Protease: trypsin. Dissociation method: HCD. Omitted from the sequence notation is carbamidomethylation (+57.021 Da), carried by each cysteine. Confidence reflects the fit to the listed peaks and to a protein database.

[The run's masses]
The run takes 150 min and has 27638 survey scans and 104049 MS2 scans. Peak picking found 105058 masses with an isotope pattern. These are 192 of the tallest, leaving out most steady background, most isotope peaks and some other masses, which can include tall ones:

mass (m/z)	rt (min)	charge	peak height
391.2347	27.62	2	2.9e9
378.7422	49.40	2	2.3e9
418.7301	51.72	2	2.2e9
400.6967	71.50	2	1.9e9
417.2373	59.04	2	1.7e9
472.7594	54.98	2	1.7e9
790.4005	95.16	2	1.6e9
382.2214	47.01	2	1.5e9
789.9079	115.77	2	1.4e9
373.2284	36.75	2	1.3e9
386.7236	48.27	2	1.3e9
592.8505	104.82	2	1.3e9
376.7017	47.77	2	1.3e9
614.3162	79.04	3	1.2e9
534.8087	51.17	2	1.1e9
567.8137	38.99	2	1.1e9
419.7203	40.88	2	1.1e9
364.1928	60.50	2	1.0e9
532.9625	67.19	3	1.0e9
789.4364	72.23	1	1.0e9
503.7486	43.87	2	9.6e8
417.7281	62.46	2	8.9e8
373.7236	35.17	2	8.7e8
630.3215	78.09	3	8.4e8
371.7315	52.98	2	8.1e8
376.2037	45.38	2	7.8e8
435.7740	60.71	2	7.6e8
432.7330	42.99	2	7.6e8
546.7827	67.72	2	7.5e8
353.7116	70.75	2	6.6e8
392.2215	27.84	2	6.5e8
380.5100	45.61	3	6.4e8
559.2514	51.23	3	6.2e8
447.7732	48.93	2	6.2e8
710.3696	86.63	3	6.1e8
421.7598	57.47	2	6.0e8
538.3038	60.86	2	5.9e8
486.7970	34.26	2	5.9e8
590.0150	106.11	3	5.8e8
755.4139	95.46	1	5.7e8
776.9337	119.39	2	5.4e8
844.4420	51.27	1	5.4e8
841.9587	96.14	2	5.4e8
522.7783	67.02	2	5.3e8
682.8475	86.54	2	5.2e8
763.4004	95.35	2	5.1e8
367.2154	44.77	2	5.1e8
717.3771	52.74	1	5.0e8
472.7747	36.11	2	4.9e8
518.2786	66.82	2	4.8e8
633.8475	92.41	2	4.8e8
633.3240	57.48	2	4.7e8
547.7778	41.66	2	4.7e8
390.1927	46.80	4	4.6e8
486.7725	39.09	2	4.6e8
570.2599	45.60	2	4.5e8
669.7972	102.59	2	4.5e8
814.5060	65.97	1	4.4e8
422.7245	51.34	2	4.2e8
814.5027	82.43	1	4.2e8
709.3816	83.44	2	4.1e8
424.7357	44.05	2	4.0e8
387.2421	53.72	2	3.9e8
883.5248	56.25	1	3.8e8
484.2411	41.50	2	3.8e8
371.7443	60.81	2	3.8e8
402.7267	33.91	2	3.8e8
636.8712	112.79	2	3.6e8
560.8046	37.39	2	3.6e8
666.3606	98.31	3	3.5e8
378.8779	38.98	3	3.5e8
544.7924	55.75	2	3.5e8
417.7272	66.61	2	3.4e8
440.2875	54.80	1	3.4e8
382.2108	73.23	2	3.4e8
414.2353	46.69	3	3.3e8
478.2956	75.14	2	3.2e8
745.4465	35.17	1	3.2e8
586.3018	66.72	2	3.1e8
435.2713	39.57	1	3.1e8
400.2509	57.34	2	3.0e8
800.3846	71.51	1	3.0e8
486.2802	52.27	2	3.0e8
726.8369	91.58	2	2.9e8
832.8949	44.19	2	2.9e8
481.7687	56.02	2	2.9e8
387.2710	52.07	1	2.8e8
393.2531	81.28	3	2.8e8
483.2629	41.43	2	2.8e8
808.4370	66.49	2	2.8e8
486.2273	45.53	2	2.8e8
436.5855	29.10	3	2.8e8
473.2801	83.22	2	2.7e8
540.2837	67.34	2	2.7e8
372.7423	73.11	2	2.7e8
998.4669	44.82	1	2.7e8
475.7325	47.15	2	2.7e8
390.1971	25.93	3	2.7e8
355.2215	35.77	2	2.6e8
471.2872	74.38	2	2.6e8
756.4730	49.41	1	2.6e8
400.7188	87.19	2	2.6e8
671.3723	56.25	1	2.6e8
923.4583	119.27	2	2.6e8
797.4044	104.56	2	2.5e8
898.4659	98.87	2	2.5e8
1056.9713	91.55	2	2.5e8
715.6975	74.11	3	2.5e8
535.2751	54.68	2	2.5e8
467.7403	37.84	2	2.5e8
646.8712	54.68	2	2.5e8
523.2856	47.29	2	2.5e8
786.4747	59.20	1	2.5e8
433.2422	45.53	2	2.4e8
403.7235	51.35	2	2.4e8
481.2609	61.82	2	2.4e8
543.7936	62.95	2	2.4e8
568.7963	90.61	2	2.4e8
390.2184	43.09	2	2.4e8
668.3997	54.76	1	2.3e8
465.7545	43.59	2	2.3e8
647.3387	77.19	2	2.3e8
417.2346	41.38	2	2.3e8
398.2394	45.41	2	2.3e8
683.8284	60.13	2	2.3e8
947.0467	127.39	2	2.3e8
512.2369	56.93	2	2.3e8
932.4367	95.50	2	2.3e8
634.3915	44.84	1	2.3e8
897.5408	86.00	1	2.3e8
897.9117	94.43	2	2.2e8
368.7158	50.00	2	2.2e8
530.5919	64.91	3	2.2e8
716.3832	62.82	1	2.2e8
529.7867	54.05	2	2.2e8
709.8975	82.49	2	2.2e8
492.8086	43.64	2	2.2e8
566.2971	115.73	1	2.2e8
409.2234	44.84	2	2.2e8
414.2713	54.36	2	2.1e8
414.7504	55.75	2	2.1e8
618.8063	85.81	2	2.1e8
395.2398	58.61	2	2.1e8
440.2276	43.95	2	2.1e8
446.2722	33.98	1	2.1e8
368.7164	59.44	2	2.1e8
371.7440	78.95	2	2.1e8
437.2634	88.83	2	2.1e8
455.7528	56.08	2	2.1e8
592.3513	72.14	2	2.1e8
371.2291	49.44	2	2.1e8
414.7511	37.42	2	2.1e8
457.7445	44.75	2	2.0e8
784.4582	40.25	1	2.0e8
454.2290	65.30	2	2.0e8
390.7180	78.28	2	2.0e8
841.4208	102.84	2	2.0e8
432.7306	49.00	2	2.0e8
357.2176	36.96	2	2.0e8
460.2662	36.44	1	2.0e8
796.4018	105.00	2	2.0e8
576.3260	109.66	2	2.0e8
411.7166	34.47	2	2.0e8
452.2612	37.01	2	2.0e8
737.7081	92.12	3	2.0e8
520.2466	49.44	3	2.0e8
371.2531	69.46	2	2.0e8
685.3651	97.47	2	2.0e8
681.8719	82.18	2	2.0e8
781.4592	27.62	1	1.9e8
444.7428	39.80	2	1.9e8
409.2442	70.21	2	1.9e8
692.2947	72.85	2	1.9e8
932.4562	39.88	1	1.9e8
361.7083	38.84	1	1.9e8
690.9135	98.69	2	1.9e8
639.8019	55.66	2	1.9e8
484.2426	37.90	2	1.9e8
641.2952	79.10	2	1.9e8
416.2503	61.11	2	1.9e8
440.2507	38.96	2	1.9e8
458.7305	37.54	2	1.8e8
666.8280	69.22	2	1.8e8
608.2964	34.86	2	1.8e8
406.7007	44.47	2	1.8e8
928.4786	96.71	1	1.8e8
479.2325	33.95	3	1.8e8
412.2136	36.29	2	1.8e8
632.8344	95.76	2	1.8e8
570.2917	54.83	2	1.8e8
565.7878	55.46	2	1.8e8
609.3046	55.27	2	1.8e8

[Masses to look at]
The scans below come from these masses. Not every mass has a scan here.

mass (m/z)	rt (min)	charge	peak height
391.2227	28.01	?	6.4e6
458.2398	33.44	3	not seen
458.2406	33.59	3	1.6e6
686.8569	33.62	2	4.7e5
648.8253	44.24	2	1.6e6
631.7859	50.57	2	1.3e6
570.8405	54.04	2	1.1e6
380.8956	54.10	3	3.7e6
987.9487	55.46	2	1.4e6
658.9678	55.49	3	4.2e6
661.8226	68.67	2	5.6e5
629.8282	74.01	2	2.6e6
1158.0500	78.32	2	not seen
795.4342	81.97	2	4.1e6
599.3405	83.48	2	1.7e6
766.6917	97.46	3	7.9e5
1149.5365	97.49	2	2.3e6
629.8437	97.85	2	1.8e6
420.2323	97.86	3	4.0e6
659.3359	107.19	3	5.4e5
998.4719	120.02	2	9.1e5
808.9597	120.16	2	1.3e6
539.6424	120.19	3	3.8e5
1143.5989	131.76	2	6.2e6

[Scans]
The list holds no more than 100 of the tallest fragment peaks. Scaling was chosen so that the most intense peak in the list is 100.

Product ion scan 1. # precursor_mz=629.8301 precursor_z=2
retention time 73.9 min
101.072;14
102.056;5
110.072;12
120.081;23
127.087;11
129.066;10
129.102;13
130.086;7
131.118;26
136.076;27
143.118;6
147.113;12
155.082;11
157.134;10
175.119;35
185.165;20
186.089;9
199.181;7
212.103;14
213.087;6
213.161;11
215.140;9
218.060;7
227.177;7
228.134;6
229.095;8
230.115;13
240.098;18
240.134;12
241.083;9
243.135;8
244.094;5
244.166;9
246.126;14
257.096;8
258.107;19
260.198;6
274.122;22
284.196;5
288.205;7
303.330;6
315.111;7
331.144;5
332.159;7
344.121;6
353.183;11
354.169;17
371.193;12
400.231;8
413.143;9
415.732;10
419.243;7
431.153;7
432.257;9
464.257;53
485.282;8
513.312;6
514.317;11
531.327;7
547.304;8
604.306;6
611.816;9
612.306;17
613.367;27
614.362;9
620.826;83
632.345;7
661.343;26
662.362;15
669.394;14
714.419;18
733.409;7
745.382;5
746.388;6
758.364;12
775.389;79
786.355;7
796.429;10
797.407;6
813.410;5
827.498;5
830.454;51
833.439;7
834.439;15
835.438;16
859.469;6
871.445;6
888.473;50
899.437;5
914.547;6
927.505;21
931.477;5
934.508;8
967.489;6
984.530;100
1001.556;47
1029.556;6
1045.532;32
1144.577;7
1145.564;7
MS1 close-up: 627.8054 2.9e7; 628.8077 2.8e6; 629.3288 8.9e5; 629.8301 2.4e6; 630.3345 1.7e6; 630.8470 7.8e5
Annotation: y1 (175.119), y2 (288.205), y3 (419.243), y4 (547.304), y5 (661.343), y6 (775.389), y7 (888.473), y8 (1001.556), b2 (258.107), b3 (371.193), y6-NH3 (758.364), y7-NH3 (871.445), y8-NH3 (984.530), b2-H2O (240.098), b2-NH3 (241.083), b3-H2O (353.183), b3-NH3 (354.169), a1 (101.072), a2 (230.115), parent-H2O++ (620.826), imm. E (102.056)
Leading candidate: QELLNNQMLR
Match confidence: 99%

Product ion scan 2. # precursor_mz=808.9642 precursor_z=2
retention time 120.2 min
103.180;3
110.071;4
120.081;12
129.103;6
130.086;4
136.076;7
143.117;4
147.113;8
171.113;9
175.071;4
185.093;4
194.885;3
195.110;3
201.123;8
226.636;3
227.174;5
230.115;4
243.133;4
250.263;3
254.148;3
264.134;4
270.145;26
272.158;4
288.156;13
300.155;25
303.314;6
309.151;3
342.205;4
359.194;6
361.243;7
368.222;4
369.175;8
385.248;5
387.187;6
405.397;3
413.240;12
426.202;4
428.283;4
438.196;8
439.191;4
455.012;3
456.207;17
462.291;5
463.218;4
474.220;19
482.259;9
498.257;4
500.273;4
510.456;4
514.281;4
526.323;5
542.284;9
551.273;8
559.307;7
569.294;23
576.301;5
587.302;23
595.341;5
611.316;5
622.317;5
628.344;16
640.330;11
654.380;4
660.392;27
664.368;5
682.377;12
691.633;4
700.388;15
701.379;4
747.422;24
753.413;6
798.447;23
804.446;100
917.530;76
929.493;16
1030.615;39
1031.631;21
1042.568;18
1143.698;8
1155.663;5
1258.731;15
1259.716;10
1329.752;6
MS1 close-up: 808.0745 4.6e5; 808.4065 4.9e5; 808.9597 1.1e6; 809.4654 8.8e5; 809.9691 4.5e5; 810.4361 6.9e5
Annotation: y1 (147.113), y3 (361.243), y4 (462.291), y6 (660.392), y7 (747.422), y8 (804.446), y9 (917.530), y10 (1030.615), y11 (1143.698), y12 (1258.731), y13 (1329.752), b2 (175.071), b3 (288.156), b4 (359.194), b5 (474.220), b6 (587.302), b7 (700.388), y1-H2O (129.103), y1-NH3 (130.086), b3-H2O (270.145), b5-H2O (456.207), b6-H2O (569.294), b7-H2O (682.377), a6 (559.307), internal-LG-CO (143.117), internal-LG (171.113), internal-SP (185.093), internal-SL (201.123), internal-LI (227.174), internal-SLA-H2O (254.148), internal-SLA (272.158), internal-LAD (300.155), internal-DLI (342.205), internal-SLAD (387.187), internal-LADL (413.240)
Leading candidate: SSLADLILGSPTTTIK
Match confidence: 99%

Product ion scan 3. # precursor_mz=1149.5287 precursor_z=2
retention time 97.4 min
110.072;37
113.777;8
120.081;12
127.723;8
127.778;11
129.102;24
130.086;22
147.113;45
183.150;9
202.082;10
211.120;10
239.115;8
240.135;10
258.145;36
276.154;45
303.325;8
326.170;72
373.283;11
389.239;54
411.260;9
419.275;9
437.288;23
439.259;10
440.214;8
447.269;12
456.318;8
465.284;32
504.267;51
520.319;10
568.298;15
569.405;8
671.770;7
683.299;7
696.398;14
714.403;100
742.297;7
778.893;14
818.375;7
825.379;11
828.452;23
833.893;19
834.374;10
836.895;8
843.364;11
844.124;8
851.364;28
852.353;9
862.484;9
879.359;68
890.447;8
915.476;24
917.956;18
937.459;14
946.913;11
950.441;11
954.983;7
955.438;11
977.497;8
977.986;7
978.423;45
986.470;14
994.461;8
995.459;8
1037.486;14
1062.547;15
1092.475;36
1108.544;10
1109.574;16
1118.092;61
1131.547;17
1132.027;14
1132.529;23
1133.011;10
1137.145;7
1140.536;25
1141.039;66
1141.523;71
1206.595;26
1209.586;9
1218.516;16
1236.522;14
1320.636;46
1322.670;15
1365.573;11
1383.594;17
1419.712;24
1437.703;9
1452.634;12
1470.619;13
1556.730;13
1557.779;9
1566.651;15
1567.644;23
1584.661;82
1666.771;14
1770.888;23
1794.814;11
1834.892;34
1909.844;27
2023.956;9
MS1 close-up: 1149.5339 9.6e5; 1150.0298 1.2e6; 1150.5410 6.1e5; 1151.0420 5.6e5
Annotation: y1 (147.113), y2 (276.154), y3 (389.239), y4 (504.267), y6 (714.403), y7 (828.452), y8 (915.476), y9 (1062.547), y11 (1206.595), y12 (1320.636), y13 (1419.712), y14++ (778.893), y19++ (1037.486), b7 (742.297), b8 (879.359), b9 (978.423), b10 (1092.475), b12 (1236.522), b13 (1383.594), b14 (1470.619), b15 (1584.661), b17 (1794.814), b18 (1909.844), b18++ (955.438), y1-H2O (129.102), y1-NH3 (130.086), y2-H2O (258.145), y6-H2O (696.398), y10-H2O (1131.547), b12-H2O (1218.516), b13-H2O (1365.573), b13-H2O++ (683.299), b14-H2O (1452.634), b15-H2O (1566.651), b15-NH3 (1567.644), b18-NH3++ (946.913), a8 (851.364), parent-H2O++ (1140.536), parent-NH3++ (1141.039), internal-SN (202.082), internal-PLD (326.170), internal-NPLD (440.214), internal-PLDIE (568.298), imm. H (110.072), imm. F (120.081)
Leading candidate: [-17.0265]-QISNSNDHVNGSFSNPLDIEK
Match confidence: 99%
Looks chimeric with: IITHPNFNGNTLDNDIM[+15.9949]LIK (2+), giving y3 (373.283), b4 (465.284), y4 (520.319), y8 (977.497), b13 (1437.703), y16 (1834.892)

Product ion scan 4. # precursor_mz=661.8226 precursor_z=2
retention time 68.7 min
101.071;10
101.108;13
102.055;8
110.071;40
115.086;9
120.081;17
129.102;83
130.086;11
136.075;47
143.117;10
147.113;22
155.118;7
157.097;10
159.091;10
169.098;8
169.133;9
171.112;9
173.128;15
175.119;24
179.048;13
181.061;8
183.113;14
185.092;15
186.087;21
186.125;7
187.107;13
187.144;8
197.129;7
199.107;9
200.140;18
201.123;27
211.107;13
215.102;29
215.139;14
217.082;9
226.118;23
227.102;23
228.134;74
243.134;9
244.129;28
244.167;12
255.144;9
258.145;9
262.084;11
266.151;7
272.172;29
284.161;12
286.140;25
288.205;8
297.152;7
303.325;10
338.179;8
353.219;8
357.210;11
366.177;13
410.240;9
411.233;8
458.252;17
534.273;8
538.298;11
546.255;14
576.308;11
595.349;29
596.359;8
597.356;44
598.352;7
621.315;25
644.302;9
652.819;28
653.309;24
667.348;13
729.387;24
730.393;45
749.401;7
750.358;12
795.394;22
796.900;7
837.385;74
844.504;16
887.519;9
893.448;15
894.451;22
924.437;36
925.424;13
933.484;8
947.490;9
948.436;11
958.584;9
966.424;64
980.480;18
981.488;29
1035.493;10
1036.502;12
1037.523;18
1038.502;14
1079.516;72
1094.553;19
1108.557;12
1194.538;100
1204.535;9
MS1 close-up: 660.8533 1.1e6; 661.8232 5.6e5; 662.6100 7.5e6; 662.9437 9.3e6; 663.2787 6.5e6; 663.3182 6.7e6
Annotation: y1 (175.119), y2 (272.172), y3 (458.252), y4 (621.315), y5 (750.358), y6 (837.385), y7 (966.424), y8 (1079.516), y9 (1194.538), b2 (244.129), b3 (357.210), y2-NH3 (255.144), b2-H2O (226.118), b2-NH3 (227.102), a1 (101.108), parent-H2O++ (652.819), parent-NH3++ (653.309), imm. E (102.055), imm. Y (136.075), imm. W (159.091)
Leading candidate: KDLESEYWPR
Match confidence: 99%

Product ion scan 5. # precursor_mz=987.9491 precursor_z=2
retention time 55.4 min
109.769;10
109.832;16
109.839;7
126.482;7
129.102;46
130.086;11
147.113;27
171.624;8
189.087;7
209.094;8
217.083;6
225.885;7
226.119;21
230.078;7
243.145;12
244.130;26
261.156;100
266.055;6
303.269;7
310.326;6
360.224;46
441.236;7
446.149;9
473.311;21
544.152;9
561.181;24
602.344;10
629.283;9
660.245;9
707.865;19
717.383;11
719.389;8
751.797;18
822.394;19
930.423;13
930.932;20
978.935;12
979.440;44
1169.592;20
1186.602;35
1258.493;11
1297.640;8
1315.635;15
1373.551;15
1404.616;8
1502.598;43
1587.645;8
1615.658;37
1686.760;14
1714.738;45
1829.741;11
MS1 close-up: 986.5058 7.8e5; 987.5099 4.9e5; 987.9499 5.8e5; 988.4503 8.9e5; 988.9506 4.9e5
Annotation: y1 (147.113), y2 (261.156), y3 (360.224), y4 (473.311), y5 (602.344), y6 (717.383), y10 (1186.602), y11 (1315.635), y12++ (707.865), y14++ (822.394), y16++ (930.423), b2 (217.083), b4 (446.149), b5 (561.181), b6 (660.245), b11 (1258.493), b12 (1373.551), b13 (1502.598), b13++ (751.797), b14 (1615.658), b15 (1714.738), y1-H2O (129.102), y1-NH3 (130.086), y2-H2O (243.145), y2-NH3 (244.130), y10-NH3 (1169.592), y11-H2O (1297.640), b5-NH3 (544.152), a2 (189.087), parent-H2O++ (978.935), parent-NH3++ (979.440), internal-DN (230.078), y16++ isotope (930.932)
Leading candidate: DTDNDVEPTRDDEIVNK
Match confidence: 99%

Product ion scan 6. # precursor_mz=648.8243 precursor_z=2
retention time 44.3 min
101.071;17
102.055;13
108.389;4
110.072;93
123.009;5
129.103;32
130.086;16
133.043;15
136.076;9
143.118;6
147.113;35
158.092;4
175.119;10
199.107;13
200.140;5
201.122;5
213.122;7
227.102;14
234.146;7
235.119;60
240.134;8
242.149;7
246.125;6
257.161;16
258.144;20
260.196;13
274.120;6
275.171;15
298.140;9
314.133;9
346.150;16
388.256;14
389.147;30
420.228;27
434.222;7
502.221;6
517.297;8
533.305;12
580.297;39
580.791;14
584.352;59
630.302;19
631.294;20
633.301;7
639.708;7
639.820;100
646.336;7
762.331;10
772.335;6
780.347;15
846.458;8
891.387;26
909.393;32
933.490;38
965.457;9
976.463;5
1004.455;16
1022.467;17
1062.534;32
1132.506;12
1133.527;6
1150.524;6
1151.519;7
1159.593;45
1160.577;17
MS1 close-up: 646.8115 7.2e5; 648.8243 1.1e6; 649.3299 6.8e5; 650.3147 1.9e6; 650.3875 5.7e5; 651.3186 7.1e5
Annotation: y1 (147.113), y2 (275.171), y3 (388.256), y4 (517.297), y5 (646.336), y7 (846.458), y8 (933.490), y9 (1062.534), y10 (1159.593), y10++ (580.297), b2 (235.119), b7 (780.347), b8 (909.393), b9 (1022.467), b10 (1150.524), y1-H2O (129.103), y1-NH3 (130.086), y2-H2O (257.161), y2-NH3 (258.144), b3-H2O (346.150), b6-H2O (633.301), b7-H2O (762.331), b8-H2O (891.387), b9-H2O (1004.455), parent-H2O++ (639.820), internal-PE-CO (199.107), internal-SL (201.122), internal-PE (227.102), internal-LQ (242.149), internal-PES (314.133), imm. Q (101.071), imm. E (102.055), imm. H (110.072), b10 isotope (1151.519)
Leading candidate: HPESSLEELQK
Match confidence: 99%

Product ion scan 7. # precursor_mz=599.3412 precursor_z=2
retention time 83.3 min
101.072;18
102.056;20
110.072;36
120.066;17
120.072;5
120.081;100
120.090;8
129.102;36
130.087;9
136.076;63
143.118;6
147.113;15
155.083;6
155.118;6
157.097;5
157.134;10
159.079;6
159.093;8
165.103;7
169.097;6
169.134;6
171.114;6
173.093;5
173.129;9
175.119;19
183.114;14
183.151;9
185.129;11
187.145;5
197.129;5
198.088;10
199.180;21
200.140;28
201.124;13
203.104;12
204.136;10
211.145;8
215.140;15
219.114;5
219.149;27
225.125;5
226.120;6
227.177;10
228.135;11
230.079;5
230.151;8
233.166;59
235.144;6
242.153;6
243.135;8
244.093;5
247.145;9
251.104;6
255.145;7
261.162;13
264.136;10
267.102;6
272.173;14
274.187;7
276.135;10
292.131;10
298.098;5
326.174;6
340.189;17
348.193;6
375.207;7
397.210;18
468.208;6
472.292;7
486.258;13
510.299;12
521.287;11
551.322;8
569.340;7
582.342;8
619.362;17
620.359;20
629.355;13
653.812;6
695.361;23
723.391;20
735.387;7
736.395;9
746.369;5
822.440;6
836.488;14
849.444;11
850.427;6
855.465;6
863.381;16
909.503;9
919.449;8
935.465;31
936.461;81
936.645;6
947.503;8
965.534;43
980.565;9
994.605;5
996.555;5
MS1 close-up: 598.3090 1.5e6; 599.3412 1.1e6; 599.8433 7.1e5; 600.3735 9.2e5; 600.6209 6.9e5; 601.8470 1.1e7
Annotation: y1 (120.066), y6 (629.355), b2 (230.151), b5 (569.340), b8 (836.488), b9 (965.534), y1-H2O (102.056), y2-H2O (215.140), b5-H2O (551.322)
Leading candidate: KTPLEPGLELT
Match confidence: 85%

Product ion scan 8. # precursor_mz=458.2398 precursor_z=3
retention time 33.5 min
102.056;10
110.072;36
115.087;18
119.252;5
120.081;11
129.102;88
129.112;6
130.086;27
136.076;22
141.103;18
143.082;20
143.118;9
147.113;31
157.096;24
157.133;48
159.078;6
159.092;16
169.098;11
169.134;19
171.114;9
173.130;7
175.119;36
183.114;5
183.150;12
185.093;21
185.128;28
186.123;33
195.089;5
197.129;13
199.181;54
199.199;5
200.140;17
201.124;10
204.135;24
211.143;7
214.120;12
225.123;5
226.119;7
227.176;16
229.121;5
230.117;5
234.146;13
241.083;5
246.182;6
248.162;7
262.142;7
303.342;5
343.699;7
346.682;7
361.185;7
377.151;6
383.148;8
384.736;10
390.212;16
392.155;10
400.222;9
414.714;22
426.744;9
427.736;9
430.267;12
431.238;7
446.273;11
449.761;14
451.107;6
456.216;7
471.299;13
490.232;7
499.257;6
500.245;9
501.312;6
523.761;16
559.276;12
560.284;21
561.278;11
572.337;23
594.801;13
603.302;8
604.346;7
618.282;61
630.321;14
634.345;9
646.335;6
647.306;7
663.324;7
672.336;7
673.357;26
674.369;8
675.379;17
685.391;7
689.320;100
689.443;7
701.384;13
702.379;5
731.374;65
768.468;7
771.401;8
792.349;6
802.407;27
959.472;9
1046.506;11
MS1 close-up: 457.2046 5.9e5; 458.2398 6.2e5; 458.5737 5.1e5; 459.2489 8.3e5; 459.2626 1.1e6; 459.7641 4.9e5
Annotation: y1 (147.113), y2 (204.135), y6 (634.345), y7 (771.401), y9 (959.472), y10 (1046.506), y10++ (523.761), y11++ (559.276), y12++ (594.801), y13++ (630.321), b2 (185.128), y1-H2O (129.102), y1-NH3 (130.086), y2-H2O (186.123), b8-H2O++ (361.185), a2 (157.133), imm. E (102.056), imm. H (110.072)
Leading candidate: IAAASSTHTESIGK
Match confidence: 99%

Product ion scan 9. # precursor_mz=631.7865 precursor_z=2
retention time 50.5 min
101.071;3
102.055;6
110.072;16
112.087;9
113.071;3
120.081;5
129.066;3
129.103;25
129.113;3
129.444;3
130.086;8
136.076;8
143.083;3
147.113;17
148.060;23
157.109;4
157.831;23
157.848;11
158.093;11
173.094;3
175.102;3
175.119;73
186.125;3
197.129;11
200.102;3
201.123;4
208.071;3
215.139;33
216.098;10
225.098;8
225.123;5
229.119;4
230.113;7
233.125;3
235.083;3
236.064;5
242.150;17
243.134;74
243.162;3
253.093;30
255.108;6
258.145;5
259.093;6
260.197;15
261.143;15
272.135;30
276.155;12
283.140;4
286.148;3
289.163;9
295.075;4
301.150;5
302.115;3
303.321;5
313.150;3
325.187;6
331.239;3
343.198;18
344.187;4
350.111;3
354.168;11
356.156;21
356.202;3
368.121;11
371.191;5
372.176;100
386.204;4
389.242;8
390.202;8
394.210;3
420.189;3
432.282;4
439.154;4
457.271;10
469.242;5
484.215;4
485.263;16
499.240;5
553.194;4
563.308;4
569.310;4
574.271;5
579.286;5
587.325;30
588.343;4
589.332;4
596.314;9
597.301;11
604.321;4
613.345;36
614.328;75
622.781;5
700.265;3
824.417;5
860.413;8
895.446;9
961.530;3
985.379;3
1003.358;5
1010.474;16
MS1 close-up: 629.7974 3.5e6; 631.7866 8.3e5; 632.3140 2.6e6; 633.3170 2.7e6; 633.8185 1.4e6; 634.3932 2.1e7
Annotation: y1 (147.113), y2 (260.197), y3 (389.242), y5 (563.308), y7 (824.417), y8 (895.446), y9 (1010.474), y10++ (574.271), b2 (253.093), b3 (368.121), b4 (439.154), b5 (553.194), b6 (700.265), b9 (1003.358), y1-H2O (129.103), y1-NH3 (130.086), b2-H2O (235.083), b3-H2O (350.111), b9-H2O (985.379), a2 (225.098), parent-H2O++ (622.781), imm. E (102.055), imm. H (110.072), imm. F (120.081)
Leading candidate: DHDANFSSELK
Match confidence: 99%

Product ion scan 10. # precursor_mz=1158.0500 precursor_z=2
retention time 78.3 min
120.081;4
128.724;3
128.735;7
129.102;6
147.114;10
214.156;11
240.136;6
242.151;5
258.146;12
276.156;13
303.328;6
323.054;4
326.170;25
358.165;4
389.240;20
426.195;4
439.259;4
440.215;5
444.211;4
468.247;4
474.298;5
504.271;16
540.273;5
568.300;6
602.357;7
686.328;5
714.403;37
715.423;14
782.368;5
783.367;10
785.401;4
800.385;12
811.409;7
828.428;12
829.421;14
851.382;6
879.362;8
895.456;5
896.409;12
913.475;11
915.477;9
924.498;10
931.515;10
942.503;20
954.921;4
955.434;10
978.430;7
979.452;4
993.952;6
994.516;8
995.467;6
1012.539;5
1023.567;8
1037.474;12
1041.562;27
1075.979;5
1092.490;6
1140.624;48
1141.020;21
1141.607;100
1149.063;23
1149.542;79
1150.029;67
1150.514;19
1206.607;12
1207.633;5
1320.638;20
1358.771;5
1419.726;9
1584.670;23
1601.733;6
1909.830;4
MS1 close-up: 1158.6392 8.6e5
Compared with scan 3, the neutral mass is about 17.04 Da heavier. Shared peaks include that scan's y3, y4, y6, y8, y11, y12, y13 and y19++. Moved by the same mass: scan 3's b9 to 995.467.
Annotation: y1 (147.114), y2 (276.156), y3 (389.240), y4 (504.271), y6 (714.403), y8 (915.477), y11 (1206.607), y12 (1320.638), y13 (1419.726), y18++ (993.952), y19++ (1037.474), b2 (242.151), b9 (995.467), y1-H2O (129.102), y2-H2O (258.146), y7-NH3 (811.409), b4-NH3 (426.195), b8-NH3 (879.362), b9-NH3 (978.430), b10-NH3 (1092.490), b15-NH3 (1584.670), b18-NH3 (1909.830), b18-H2O++ (954.921), b18-NH3++ (955.434), b20-H2O++ (1075.979), a2 (214.156), parent-H2O++ (1149.063), parent-NH3++ (1149.542), internal-PLD (326.170), internal-DIE (358.165), internal-PLDI (439.259), internal-NPLD (440.215), internal-PLDIE (568.300), imm. F (120.081)
Leading candidate: QISNSNDHVNGSFSNPLDIEK
Match confidence: 99%

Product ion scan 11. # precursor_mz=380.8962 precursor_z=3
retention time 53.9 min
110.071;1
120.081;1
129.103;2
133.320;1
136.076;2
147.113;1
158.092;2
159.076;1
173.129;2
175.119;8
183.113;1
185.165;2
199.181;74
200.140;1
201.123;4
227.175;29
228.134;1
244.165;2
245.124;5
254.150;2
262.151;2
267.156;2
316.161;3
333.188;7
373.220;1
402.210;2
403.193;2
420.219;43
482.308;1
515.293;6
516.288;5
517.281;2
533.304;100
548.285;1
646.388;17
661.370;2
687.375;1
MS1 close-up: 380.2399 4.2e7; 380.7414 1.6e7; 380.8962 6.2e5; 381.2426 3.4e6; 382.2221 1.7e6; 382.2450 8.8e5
Annotation: y1 (175.119), y3 (373.220), y6 (687.375), b2 (227.175), y1-NH3 (158.092), a2 (199.181)
Leading candidate: LLNLDAKPTR
Match confidence: 90%

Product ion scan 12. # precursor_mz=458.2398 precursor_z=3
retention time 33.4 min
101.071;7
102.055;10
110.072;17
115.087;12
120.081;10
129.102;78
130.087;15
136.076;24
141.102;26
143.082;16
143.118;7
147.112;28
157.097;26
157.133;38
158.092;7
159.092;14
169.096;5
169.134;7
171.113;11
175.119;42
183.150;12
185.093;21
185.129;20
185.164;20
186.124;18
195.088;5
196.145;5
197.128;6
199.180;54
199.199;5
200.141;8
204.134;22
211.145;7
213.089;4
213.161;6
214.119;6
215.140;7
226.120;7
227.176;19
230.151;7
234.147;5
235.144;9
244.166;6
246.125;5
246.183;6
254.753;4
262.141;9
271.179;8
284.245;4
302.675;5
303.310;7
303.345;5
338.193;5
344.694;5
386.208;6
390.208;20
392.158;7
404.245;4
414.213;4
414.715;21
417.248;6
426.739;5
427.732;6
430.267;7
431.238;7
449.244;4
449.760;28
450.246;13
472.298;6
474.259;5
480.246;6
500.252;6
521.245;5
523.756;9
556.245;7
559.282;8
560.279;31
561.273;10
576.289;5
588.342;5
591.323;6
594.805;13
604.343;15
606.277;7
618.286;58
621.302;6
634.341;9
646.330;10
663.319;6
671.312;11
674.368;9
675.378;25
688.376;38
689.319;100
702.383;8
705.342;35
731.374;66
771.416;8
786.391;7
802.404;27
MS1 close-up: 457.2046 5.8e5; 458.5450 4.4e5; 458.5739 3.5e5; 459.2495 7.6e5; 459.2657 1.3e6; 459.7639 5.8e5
Same precursor as scan 8 and at about the same time. Recurring here: that scan's b2, y1, y2, y6, y10++, y11++ and y12++.
Annotation: y1 (147.112), y2 (204.134), y4 (404.245), y6 (634.341), y7++ (386.208), y9++ (480.246), y10++ (523.756), y11++ (559.282), y12++ (594.805), b2 (185.129), y1-H2O (129.102), y1-NH3 (130.087), y2-H2O (186.124), y13-H2O++ (621.302), b12-H2O++ (576.289), a2 (157.133), imm. E (102.055), imm. H (110.072)
Leading candidate: IAAASSTHTESIGK
Match confidence: 90%

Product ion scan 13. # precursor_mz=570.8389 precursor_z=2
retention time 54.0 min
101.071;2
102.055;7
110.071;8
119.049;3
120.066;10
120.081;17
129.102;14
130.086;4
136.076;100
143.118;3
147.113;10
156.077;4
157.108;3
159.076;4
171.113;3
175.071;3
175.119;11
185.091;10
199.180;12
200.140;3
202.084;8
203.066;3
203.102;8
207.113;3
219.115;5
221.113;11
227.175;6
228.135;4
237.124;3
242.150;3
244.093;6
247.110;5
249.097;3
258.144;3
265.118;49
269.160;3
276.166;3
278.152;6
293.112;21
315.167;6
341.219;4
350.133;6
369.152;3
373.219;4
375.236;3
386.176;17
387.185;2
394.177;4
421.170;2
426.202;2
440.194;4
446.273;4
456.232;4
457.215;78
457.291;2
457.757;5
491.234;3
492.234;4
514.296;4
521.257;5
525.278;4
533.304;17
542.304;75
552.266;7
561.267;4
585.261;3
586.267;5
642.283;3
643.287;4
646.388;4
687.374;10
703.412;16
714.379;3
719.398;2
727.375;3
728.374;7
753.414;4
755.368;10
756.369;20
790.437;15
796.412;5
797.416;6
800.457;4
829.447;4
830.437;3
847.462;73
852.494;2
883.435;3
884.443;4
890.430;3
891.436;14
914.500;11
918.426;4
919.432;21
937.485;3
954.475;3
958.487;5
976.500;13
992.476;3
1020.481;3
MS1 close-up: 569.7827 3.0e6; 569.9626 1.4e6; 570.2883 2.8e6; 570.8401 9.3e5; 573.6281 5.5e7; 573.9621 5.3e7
The same neutral mass as scan 11, at another charge and at about the same time. The peaks in common include that scan's b2, y1, y3 and y6.
Annotation: y1 (175.119), y2 (276.166), y3 (373.219), y6 (687.374), y7 (800.457), y8 (914.500), y8++ (457.757), y9++ (514.296), b2 (227.175), b3 (341.219), y1-H2O (157.108), a2 (199.180)
Leading candidate: LLNLDAKPTR
Match confidence: 90%

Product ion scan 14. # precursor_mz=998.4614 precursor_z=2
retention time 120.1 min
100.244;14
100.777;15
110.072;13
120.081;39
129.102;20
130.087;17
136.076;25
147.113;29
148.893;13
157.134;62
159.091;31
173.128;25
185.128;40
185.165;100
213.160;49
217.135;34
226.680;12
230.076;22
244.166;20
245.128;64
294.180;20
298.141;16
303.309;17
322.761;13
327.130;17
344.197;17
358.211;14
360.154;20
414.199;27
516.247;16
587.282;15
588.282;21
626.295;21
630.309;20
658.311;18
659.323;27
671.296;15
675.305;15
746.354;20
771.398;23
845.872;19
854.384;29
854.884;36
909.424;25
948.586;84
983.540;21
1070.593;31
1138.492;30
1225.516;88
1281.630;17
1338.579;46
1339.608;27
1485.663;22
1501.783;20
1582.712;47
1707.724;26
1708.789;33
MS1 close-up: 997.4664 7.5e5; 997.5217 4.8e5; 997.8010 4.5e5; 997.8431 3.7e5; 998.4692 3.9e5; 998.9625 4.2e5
Annotation: y1 (147.113), y2 (294.180), y4 (588.282), y5 (659.323), y6 (746.354), y7 (909.424), y9 (1138.492), y10 (1225.516), y11 (1338.579), y12 (1485.663), y13 (1582.712), b2 (185.128), b4 (414.199), b6 (658.311), b7 (771.398), y1-H2O (129.102), y1-NH3 (130.087), a2 (157.134), internal-NDP (327.130), internal-PFI (358.211), internal-DPF (360.154), imm. F (120.081), imm. Y (136.076)
Leading candidate: ALNDPFISNDYSAYMFK
Match confidence: 99%

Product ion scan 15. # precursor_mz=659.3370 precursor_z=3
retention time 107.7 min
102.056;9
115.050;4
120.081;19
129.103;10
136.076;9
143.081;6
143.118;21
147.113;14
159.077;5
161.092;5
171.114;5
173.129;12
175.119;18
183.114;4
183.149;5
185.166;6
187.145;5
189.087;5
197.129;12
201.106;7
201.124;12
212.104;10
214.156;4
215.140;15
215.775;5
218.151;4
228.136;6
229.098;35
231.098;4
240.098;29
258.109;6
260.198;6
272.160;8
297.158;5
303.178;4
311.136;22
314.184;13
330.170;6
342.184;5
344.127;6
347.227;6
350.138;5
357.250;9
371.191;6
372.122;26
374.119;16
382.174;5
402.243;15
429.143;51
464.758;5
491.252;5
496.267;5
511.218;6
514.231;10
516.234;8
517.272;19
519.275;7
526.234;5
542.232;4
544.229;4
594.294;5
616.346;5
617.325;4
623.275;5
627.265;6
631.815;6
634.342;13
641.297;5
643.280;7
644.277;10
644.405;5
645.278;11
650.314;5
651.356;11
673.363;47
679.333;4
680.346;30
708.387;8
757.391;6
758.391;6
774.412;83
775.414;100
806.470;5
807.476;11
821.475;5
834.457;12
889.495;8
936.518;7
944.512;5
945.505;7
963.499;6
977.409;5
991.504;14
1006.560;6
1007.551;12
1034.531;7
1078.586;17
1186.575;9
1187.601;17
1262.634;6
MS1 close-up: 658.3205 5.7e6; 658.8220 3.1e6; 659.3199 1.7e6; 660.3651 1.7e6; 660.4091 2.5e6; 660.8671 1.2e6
Annotation: y1 (147.113), y2 (260.198), y3 (347.227), y6 (634.342), y8 (834.457), y9 (963.499), y10 (1034.531), y12 (1262.634), y12++ (631.815), y13++ (680.346), b2 (189.087), y1-H2O (129.103), b3-H2O (258.109), b4-H2O (371.191), a2 (161.092), imm. E (102.056)
Leading candidate: STSIEVPPMAESLTEGSLK
Match confidence: 90%

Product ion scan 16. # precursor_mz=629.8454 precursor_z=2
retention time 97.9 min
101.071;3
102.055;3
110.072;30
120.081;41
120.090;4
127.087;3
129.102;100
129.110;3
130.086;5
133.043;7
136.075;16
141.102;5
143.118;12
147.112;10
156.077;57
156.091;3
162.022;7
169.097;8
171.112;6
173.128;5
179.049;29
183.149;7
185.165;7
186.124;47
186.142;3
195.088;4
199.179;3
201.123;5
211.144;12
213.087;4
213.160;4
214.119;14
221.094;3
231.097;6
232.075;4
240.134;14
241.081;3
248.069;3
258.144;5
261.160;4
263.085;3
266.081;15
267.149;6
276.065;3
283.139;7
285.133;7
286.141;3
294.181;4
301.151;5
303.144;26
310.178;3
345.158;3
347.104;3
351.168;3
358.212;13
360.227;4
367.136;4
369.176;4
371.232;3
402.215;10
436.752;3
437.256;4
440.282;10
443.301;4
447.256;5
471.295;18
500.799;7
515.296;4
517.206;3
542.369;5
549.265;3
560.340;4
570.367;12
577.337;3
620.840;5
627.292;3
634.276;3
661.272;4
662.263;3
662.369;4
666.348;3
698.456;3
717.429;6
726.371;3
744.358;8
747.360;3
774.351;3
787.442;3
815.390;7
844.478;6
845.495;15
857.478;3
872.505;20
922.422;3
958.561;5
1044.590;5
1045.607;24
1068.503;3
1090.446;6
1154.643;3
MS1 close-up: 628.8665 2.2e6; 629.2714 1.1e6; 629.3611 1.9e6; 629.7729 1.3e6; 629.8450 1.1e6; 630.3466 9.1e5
Annotation: y1 (156.077), y2 (303.144), y3 (402.215), y4 (515.296), y5 (662.369), y7 (872.505), y7++ (436.752), y8++ (500.799), b7 (857.478), y2-H2O (285.133), b2-H2O (241.081), b3-H2O (369.176), b6-H2O (726.371), a1 (102.055), a2 (231.097), parent-H2O++ (620.840), internal-PLF (358.212), internal-FLV (360.227), internal-PLFL (471.295), internal-PLFLV (570.367), internal-PLFLVF (717.429), imm. H (110.072), imm. F (120.081)
Leading candidate: EEKPLFLVFH
Match confidence: 99%

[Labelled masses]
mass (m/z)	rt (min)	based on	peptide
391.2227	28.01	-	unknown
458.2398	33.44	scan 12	IAAASSTHTESIGK
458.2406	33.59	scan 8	IAAASSTHTESIGK
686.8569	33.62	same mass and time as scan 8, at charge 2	IAAASSTHTESIGK
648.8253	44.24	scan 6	HPESSLEELQK
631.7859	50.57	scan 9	DHDANFSSELK
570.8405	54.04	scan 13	LLNLDAKPTR
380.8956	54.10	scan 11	LLNLDAKPTR
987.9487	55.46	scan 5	DTDNDVEPTRDDEIVNK
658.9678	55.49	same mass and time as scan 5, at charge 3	DTDNDVEPTRDDEIVNK
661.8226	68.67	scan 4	KDLESEYWPR
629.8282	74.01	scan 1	QELLNNQMLR
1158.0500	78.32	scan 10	QISNSNDHVNGSFSNPLDIEK
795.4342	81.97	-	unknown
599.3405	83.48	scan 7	KTPLEPGLELT
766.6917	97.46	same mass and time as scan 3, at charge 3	[-17.0265]-QISNSNDHVNGSFSNPLDIEK
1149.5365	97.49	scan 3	[-17.0265]-QISNSNDHVNGSFSNPLDIEK
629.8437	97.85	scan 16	EEKPLFLVFH
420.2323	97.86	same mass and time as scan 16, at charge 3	EEKPLFLVFH
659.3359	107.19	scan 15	STSIEVPPMAESLTEGSLK
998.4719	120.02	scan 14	ALNDPFISNDYSAYMFK
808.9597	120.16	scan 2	SSLADLILGSPTTTIK
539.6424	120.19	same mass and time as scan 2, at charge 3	SSLADLILGSPTTTIK
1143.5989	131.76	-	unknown